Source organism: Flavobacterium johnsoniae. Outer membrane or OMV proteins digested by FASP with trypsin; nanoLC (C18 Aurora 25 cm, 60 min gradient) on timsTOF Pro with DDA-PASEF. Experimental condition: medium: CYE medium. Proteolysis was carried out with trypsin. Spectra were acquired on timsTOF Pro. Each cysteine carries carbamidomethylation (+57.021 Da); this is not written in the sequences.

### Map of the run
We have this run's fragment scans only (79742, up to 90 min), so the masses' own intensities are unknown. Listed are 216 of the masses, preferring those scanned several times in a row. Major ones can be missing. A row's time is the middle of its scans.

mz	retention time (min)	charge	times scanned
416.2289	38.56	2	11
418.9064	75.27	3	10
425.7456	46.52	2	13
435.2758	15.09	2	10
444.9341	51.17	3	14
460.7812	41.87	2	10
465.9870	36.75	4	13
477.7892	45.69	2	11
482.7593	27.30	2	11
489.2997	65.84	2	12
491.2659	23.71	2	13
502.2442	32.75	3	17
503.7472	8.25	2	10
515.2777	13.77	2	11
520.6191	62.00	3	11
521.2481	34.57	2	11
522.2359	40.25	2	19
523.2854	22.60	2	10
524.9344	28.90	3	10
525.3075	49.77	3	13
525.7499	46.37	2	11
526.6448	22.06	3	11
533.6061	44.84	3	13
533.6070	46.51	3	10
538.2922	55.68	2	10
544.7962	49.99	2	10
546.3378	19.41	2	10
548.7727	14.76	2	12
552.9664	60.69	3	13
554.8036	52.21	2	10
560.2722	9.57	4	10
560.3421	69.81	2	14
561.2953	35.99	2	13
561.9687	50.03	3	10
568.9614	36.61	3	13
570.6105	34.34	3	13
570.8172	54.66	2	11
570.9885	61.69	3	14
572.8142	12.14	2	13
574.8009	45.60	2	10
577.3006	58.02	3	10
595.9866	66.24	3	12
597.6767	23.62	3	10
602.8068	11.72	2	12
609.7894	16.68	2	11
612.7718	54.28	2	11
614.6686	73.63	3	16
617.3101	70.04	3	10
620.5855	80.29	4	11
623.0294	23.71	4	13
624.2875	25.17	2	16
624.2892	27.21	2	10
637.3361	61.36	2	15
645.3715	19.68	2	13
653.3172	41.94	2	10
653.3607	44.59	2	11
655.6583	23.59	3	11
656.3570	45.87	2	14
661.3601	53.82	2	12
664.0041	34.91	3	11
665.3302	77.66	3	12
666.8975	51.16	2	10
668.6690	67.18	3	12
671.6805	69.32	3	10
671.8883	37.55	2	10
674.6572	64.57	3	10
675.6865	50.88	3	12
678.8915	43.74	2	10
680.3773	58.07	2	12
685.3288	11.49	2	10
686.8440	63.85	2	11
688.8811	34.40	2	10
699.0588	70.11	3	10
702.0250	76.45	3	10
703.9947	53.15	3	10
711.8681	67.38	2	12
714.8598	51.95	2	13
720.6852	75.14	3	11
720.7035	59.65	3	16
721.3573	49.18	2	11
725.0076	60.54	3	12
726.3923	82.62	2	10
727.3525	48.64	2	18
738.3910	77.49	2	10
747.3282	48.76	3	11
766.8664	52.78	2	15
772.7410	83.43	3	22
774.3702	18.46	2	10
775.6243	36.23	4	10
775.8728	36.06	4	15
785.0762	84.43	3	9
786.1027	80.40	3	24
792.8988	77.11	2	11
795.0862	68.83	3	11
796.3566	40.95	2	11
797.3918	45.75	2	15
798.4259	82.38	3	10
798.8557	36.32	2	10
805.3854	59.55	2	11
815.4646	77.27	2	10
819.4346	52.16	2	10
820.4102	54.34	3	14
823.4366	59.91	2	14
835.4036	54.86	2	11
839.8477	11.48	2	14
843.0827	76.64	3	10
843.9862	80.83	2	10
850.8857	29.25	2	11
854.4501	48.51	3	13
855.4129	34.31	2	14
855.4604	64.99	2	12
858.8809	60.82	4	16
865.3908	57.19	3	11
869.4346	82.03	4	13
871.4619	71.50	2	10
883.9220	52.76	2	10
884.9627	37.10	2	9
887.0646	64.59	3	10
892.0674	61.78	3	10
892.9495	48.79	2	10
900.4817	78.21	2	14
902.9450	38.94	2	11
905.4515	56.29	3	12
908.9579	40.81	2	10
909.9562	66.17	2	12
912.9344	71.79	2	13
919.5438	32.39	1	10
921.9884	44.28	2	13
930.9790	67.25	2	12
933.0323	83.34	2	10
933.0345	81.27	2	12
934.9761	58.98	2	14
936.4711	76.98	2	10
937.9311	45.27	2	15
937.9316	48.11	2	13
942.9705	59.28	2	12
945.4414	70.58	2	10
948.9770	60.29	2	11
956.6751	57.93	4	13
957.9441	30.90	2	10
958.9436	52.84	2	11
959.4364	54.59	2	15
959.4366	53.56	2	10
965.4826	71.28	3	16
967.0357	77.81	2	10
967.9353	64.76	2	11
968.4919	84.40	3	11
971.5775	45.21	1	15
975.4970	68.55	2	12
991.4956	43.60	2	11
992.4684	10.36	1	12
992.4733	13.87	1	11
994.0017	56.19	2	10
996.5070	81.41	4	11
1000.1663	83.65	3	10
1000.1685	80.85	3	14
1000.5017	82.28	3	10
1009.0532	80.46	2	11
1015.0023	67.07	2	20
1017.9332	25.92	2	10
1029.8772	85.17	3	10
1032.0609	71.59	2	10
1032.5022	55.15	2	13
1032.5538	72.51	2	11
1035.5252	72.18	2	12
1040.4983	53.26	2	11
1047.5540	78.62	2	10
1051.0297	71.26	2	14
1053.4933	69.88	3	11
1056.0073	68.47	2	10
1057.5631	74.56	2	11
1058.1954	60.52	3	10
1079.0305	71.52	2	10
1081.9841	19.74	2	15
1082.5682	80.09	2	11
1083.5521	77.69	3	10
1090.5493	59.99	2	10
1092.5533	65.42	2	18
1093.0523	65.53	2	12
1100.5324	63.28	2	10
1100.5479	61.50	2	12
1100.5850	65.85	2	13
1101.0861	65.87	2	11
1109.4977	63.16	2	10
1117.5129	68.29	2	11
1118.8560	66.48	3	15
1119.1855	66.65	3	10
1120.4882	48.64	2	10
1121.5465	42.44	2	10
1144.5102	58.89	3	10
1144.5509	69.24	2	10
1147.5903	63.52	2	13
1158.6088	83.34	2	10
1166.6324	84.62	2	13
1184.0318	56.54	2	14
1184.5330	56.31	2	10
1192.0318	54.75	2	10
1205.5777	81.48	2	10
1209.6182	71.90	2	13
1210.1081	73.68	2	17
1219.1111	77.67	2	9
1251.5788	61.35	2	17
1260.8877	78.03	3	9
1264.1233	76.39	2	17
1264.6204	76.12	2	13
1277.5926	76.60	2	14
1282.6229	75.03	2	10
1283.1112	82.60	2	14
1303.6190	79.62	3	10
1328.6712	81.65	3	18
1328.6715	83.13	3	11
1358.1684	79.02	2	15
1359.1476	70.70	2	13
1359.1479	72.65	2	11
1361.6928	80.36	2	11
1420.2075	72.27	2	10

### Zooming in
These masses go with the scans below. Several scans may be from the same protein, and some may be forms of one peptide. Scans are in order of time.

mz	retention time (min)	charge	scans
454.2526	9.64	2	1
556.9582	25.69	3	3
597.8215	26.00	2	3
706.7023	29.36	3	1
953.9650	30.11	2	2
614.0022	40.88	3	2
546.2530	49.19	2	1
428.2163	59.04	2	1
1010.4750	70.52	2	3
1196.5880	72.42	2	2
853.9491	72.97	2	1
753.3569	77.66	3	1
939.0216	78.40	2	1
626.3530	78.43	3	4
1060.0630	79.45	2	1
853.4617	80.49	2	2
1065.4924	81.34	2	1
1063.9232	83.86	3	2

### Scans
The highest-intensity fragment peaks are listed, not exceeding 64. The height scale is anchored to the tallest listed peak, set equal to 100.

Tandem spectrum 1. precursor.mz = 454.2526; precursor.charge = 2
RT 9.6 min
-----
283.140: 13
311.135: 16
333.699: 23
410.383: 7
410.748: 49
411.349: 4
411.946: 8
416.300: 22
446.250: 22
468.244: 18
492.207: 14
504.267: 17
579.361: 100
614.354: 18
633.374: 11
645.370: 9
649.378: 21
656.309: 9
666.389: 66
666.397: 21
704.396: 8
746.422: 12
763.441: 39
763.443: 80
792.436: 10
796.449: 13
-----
Leading candidate: SGPSYIKR
Match confidence: very high, 99%
Marked peaks: 311.135: b4-H2O | 333.699: y5²⁺ | 416.300: y3 | 492.207: b5 | 579.361: y4 | 666.397: y5 | 746.422: y6-NH3 | 763.443: y6

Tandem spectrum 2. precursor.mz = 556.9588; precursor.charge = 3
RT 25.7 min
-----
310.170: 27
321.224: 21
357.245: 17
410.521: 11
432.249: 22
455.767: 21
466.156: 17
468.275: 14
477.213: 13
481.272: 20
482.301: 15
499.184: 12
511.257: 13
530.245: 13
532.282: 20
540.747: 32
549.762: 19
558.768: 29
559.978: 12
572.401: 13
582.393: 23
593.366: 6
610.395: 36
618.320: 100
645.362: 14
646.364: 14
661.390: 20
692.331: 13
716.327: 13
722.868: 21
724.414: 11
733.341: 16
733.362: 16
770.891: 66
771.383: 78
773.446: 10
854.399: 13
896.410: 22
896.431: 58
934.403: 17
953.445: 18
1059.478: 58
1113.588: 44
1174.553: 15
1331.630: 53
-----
Leading candidate: KPISAIYYDGEKER
Match confidence: high, 90%
Marked peaks: 321.224: b3-H2O | 432.249: y3 | 499.184: internal-YYDG | 511.257: internal-AIYY | 530.245: y8²⁺ | 582.393: a6 | 593.366: b6-NH3 | 610.395: b6 | 618.320: y5 | 645.362: internal-PISAIY | 716.327: y6-NH3 | 733.341: y6 | 770.891: y13²⁺ | 773.446: b7 | 896.410: y7 | 1059.478: y8

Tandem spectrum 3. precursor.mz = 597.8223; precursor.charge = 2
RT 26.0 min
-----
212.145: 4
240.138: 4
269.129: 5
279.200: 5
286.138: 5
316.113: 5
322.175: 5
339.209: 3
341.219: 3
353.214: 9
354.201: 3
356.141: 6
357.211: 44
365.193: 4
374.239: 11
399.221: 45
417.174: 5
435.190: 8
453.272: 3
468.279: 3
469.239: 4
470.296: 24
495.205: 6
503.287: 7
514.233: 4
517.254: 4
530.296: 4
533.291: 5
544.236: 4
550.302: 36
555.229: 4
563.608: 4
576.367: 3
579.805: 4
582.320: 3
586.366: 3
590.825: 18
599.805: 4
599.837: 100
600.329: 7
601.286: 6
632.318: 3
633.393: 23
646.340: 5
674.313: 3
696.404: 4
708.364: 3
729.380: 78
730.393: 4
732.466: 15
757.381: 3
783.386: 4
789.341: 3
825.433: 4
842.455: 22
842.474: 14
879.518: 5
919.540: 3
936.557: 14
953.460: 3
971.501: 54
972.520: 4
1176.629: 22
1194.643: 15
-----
Leading candidate: EEGFVGTSLKK
Match confidence: high, 90%
Marked peaks: 316.113: b3 | 533.291: y10²⁺ | 544.236: b5-H2O | 576.367: y5 | 633.393: y6 | 732.466: y7 | 789.341: b8-H2O | 879.518: y8 | 919.540: y9-NH3 | 936.557: y9

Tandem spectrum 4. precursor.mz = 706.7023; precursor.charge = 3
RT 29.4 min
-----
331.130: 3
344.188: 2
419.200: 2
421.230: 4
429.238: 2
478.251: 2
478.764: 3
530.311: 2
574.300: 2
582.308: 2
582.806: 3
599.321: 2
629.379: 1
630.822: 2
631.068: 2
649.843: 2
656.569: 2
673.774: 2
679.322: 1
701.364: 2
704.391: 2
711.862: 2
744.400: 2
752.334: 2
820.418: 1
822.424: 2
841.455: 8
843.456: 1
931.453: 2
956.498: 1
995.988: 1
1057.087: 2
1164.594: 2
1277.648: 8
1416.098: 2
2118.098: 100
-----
Leading candidate: GNLLISNEGGGLDIYNLIDK
Match confidence: low, 60%
Marked peaks: 582.308: y10²⁺ | 582.806: y10²⁺ isotope | 630.822: y12-NH3²⁺ | 841.455: b8 | 2118.098: precursor

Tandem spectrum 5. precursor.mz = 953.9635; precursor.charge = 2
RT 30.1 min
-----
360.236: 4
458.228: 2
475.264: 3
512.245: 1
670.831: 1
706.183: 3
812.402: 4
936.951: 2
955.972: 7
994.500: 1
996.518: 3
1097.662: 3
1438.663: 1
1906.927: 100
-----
Leading candidate: no reliable match

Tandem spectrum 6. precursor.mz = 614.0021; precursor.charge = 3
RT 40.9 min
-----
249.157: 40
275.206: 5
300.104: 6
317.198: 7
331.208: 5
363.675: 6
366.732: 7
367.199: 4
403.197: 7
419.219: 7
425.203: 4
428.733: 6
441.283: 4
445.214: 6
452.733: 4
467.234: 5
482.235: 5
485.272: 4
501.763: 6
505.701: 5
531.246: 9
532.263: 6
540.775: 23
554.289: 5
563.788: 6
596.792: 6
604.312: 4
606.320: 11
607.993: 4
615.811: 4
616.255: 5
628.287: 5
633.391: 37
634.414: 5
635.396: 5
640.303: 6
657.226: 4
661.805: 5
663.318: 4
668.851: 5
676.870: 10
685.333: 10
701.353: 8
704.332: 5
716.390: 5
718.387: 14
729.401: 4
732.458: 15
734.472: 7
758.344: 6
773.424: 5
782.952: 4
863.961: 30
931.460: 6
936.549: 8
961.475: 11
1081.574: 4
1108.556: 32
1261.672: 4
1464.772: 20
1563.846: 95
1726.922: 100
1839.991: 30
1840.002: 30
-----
Against scan 3, the neutral mass is about 645.35 Da heavier. Recurring here: scan 3's y6, y7 and y9. Moved by the same mass: scan 3's b3 to 961.475 (b8 here).
Leading candidate: LYVNREEGFVGTSLKK
Match confidence: very high, 99%
Marked peaks: 249.157: a2 | 275.206: y2 | 317.198: y6²⁺ | 366.732: y7²⁺ | 452.733: b7²⁺ | 604.312: b10²⁺ | 607.993: precursor-H2O³⁺ | 633.391: y6 | 732.458: y7 | 773.424: y14-H2O²⁺ | 863.961: y15²⁺ | 936.549: y9 | 961.475: b8 | 1108.556: b9 | 1464.772: y13 | 1563.846: y14 | 1726.922: y15 | 1839.991: precursor

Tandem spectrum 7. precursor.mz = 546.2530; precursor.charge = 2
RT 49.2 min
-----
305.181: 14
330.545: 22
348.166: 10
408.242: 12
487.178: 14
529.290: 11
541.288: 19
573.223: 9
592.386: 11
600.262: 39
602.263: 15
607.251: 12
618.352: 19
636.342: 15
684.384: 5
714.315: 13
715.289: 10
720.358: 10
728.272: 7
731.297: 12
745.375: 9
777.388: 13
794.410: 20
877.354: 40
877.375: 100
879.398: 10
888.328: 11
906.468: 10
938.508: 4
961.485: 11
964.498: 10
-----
Leading candidate: TIYNMMYR
Match confidence: high, 90%
Marked peaks: 600.262: y4 | 714.315: y5 | 877.375: y6

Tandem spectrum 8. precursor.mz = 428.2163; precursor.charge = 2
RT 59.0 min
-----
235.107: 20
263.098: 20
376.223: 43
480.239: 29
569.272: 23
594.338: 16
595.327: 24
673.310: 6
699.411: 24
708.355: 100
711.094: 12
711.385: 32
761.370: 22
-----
Leading candidate: FDIDFAK
Match confidence: high, 95%
Marked peaks: 235.107: a2 | 263.098: b2 | 480.239: y4 | 708.355: y6

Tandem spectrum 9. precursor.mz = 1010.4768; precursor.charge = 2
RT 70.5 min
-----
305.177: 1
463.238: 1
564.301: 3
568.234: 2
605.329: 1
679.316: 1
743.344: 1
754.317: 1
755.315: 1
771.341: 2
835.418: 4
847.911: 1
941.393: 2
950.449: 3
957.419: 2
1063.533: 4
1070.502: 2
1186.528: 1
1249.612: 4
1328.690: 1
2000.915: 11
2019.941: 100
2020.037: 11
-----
Leading candidate: IGENGNWWIDGVDTGTSAK
Match confidence: high, 90%
Marked peaks: 305.177: y3 | 564.301: y6 | 568.234: b6-NH3 | 679.316: y7 | 743.344: a7 | 754.317: b7-NH3 | 771.341: b7 | 835.418: y9 | 950.449: y10 | 957.419: b8 | 1063.533: y11 | 1070.502: b9 | 1249.612: y12 | 2019.941: precursor

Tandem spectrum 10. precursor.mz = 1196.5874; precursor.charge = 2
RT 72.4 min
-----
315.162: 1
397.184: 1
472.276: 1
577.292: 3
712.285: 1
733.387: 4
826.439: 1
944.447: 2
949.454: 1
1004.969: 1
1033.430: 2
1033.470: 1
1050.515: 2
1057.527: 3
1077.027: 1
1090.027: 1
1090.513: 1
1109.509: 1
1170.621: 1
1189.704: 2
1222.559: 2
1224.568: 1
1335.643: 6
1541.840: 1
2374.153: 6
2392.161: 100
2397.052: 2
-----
Leading candidate: ITIGSN(deam)GNWIIDGTDTGVSASGQK
Match confidence: moderate, 75%
Runners-up: ITIGSNGN(deam)WIIDGTDTGVSASGQK [very low, 10%]
Localization is not certain.
Marked peaks (first sequence): 315.162: y3-NH3 | 472.276: b5 | 577.292: y6 | 733.387: y8 | 944.447: b9 | 949.454: y10 | 1033.470: y11-NH3 | 1050.515: y11 | 1057.527: b10 | 1090.513: y12-NH3 | 1170.621: b11 | 1222.559: y13 | 1335.643: y14 | 2392.161: precursor

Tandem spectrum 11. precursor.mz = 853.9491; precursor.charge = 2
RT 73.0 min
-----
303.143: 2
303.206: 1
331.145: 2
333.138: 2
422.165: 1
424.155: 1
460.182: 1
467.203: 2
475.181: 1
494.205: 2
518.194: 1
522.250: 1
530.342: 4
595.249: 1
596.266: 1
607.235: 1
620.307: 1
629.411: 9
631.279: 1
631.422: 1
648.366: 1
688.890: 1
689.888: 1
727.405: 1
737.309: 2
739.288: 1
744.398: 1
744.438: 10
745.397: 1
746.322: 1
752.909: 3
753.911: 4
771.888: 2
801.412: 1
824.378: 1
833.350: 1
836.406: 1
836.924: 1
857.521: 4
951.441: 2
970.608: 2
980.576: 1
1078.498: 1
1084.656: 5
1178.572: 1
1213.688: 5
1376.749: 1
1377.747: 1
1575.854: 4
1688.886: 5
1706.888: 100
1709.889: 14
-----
Leading candidate: MAQYENLLDVLNKR
Match confidence: very high, 99%
Marked peaks: 331.145: b3 | 494.205: b4 | 530.342: y4 | 629.411: y5 | 688.890: y11²⁺ | 727.405: y6-NH3 | 744.398: y12-NH3²⁺ | 744.438: y6 | 752.909: y12²⁺ | 833.350: b7-NH3 | 857.521: y7 | 970.608: y8 | 1078.498: b9 | 1084.656: y9 | 1213.688: y10 | 1376.749: y11 | 1377.747: y11 isotope | 1575.854: y13 | 1706.888: precursor

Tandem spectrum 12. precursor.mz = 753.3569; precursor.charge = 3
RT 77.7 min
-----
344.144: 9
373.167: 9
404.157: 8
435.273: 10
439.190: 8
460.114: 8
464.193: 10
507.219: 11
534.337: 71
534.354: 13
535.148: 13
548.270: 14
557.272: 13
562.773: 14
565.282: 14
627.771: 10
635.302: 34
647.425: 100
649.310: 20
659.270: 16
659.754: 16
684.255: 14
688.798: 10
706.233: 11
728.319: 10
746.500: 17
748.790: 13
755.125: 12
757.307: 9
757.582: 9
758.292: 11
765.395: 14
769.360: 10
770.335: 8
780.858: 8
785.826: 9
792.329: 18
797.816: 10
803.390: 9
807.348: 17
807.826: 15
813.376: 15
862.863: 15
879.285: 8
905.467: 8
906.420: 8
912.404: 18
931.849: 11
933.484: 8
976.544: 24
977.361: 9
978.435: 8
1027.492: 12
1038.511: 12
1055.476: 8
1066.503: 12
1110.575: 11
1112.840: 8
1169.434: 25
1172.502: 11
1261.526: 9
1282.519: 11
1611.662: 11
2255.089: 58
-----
Leading candidate: KDEYVGDCSDIDDVIVFLR
Match confidence: very high, 99%
Marked peaks: 344.144: internal-DID | 373.167: b3 | 435.273: y3 | 534.337: y4 | 635.302: b5 | 647.425: y5 | 746.500: y6 | 797.816: b14-NH3²⁺ | 803.390: y14-H2O²⁺ | 807.348: b7 | 862.863: b15²⁺ | 912.404: b16²⁺ | 976.544: y8 | 1169.434: b10 | 1282.519: b11 | 1611.662: b14

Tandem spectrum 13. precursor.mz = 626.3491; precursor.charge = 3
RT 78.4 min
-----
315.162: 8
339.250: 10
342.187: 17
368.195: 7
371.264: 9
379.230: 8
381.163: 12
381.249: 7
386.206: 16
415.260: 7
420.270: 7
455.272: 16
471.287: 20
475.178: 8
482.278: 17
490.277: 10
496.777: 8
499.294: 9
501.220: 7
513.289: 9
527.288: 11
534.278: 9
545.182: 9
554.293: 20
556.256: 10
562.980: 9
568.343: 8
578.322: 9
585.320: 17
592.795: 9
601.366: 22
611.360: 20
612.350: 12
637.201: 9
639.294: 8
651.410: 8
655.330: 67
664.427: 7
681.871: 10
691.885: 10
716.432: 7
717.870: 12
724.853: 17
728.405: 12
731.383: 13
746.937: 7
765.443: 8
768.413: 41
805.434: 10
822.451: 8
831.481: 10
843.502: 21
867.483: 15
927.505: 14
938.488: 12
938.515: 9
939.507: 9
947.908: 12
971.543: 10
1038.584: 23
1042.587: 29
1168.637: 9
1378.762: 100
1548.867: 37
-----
Leading candidate: AGSLGLPLMVAVIGGQTHR
Match confidence: very high, 99%
Marked peaks: 342.187: internal-PLM | 368.195: b5-H2O | 381.249: internal-LGLP | 386.206: b5 | 455.272: internal-LPLM | 499.294: b6 | 578.322: b7-H2O | 611.360: internal-PLMVAV | 655.330: y6 | 768.413: y7 | 822.451: b9-H2O | 831.481: y16²⁺ | 867.483: y8 | 938.515: y9 | 1168.637: y11 | 1378.762: y13 | 1548.867: y15

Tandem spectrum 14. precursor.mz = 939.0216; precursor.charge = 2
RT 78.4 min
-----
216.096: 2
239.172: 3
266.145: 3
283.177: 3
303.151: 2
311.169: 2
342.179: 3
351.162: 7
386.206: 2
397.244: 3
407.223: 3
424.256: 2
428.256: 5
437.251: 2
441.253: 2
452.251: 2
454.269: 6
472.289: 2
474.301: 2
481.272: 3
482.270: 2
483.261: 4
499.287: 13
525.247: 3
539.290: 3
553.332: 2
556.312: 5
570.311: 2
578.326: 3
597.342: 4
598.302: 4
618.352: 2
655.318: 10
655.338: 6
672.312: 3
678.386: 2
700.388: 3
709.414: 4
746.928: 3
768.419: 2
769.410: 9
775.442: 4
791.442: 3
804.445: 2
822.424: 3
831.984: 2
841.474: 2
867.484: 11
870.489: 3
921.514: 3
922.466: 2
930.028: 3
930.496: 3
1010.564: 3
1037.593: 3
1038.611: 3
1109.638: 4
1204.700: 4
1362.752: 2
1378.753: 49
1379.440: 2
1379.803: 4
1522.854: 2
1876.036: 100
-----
Same neutral mass as scan 13, in a different charge state and at about the same time. Recurring here: that scan's b5, b6, y6, y7, y8 and y13.
Leading candidate: AGSLGLPLMVAVIGGQTHR
Match confidence: very high, 99%
Marked peaks: 216.096: b3 | 311.169: b4-H2O | 386.206: b5 | 441.253: internal-PLMV | 481.272: b6-H2O | 499.287: b6 | 578.326: b7-H2O | 598.302: y5 | 655.318: y6 | 709.414: b8 | 768.419: y7 | 867.484: y8 | 921.514: b10-H2O | 930.028: precursor-H2O²⁺ | 930.496: precursor-NH3²⁺ | 1010.564: b11 | 1037.593: y10 | 1109.638: b12 | 1204.700: b13-H2O | 1378.753: y13

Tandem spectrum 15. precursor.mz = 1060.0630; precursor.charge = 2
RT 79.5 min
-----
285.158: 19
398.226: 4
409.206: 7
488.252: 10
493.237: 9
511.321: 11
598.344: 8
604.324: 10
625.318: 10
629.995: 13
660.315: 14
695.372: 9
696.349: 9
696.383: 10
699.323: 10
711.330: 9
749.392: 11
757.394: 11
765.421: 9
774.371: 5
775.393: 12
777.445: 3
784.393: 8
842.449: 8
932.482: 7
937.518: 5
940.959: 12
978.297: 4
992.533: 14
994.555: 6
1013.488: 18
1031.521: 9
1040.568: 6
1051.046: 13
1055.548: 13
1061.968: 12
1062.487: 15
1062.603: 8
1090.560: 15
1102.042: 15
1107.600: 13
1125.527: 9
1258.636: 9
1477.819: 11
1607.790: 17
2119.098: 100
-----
Leading candidate: GNLLISNEGGGLDIYNLIDK isolated at M+1
Match confidence: low, 60%
Marked peaks: 285.158: b3 | 511.321: b5 | 598.344: b6 | 695.372: b7-NH3 | 765.421: y6 | 1051.046: precursor-NH3²⁺ | 1107.600: b12-H2O | 1607.790: y15

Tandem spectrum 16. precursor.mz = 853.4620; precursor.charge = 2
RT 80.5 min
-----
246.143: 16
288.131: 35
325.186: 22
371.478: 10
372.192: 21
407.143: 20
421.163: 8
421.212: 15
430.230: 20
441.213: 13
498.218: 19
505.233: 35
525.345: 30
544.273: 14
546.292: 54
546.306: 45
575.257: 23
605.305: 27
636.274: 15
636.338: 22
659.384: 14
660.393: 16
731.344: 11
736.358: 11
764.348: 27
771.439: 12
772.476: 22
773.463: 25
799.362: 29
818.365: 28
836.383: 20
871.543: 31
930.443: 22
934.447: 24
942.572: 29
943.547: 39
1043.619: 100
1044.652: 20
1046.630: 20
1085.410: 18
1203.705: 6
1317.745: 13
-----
Leading candidate: EFLDSATAVILSAAAAR
Match confidence: high, 90%
Marked peaks: 372.192: b3-H2O | 505.233: b4 | 546.306: y6 | 659.384: y7 | 764.348: b7 | 772.476: y8 | 871.543: y9 | 934.447: b9 | 942.572: y10 | 1043.619: y11

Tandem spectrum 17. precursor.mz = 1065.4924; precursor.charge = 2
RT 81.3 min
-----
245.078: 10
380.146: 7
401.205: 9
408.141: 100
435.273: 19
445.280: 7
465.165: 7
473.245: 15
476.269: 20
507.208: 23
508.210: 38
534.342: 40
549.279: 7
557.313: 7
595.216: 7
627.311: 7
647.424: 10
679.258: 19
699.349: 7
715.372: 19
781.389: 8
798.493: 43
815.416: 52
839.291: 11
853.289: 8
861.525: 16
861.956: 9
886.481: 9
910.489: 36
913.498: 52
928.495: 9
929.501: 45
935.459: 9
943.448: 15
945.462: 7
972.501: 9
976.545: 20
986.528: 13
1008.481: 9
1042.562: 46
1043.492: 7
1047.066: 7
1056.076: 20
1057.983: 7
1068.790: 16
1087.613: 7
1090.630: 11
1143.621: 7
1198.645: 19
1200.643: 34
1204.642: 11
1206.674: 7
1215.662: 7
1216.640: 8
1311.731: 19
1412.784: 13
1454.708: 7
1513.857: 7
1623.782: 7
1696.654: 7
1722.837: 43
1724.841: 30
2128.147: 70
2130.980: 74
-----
Compared with scan 12, the neutral mass is about 128.08 Da lighter. The peaks in common include that scan's y3, y4, y5 and y8. Shifted by that mass: that scan's b7 to 679.258 (b6 here).
Leading candidate: DEYVGDCSDIDDVIVFLR
Match confidence: very high, 99%
Marked peaks: 245.078: b2 | 380.146: a3 | 408.141: b3 | 435.273: y3 | 507.208: b4 | 534.342: y4 | 647.424: y5 | 679.258: b6 | 839.291: b7 | 861.525: y7 | 943.448: y16²⁺ | 976.545: y8 | 1204.642: y10 | 1623.782: y14 | 1722.837: y15

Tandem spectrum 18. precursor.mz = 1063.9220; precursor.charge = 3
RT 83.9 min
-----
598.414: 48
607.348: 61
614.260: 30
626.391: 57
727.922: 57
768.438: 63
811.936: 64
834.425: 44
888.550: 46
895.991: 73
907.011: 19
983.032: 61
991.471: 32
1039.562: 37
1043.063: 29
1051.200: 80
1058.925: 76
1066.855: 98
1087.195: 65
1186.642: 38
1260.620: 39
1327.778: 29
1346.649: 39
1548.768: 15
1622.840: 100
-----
Leading candidate: ISQLDKNTLVITQIPFSTNTSSLIDSILK
Match confidence: low, 60%
Marked peaks: 727.922: b13²⁺ | 811.936: y15²⁺ | 888.550: y8 | 983.032: y18²⁺ | 1039.562: y19²⁺ | 1186.642: b22-NH3²⁺ | 1622.840: y15

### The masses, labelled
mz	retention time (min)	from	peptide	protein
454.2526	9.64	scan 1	SGPSYIKR	Topoisomerase-4 subunit A (A0A1M5P390)
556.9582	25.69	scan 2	KPISAIYYDGEKER	Topoisomerase-4 subunit A (A0A1M5P390)
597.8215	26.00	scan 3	EEGFVGTSLKK	Topoisomerase-4 subunit A (A0A1M5P390)
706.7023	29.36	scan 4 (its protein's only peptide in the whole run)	GNLLISNEGGGLDIYNLIDK (uncertain)	histidine kinase (A0A1M5VEB3), if the peptide is right (rests on one peptide)
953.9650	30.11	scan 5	unknown	-
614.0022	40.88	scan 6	LYVNREEGFVGTSLKK	Topoisomerase-4 subunit A (A0A1M5P390)
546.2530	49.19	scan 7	TIYNMMYR	Topoisomerase-4 subunit A (A0A1M5P390)
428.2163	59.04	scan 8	FDIDFAK	Topoisomerase-4 subunit A (A0A1M5P390)
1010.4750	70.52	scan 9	IGENGNWWIDGVDTGTSAK	PKD domain containing protein (A5FIR6)
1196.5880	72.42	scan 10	ITIGSN(deam)GNWIIDGTDTGVSASGQK (site uncertain)	PKD domain containing protein (A5FIR6)
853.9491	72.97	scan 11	MAQYENLLDVLNKR	PKD domain containing protein (A5FIR6)
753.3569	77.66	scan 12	KDEYVGDCSDIDDVIVFLR	Topoisomerase-4 subunit A (A0A1M5P390)
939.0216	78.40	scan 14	AGSLGLPLMVAVIGGQTHR	Probable oxidoreductase, LLM family (A0A1M6UST1)
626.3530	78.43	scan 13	AGSLGLPLMVAVIGGQTHR	Probable oxidoreductase, LLM family (A0A1M6UST1)
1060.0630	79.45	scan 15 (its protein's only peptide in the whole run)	GNLLISNEGGGLDIYNLIDK isolated at M+1 (uncertain)	histidine kinase (A0A1M5VEB3), if the peptide is right (rests on one peptide)
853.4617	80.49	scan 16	EFLDSATAVILSAAAAR	Probable oxidoreductase, LLM family (A0A1M6UST1)
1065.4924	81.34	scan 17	DEYVGDCSDIDDVIVFLR	Topoisomerase-4 subunit A (A0A1M5P390)
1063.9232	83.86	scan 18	ISQLDKNTLVITQIPFSTNTSSLIDSILK (uncertain)	Topoisomerase-4 subunit A (A0A1M5P390), if the peptide is right

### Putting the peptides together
- Scans 1, 2, 3, 6, 7, 8, 12 and 17: 8 peptides of Topoisomerase-4 subunit A (SAMN05444388_105220, A0A1M5P390). These scans cover residues 533-566, 598-605, 609-616, 668-674 and 771-784 of its 906 residues. Scan 18 may belong here too.
- Scans 9, 10 and 11: 3 peptides of PKD domain containing protein (Fjoh_1873, A5FIR6). These scans cover residues 36-49, 83-101 and 113-136 of its 519 residues.
- Scans 13, 14 and 16: 2 peptides of Probable oxidoreductase, LLM family (SAMN05444388_104266, A0A1M6UST1). These scans cover residues 52-68 and 187-205 of its 340 residues.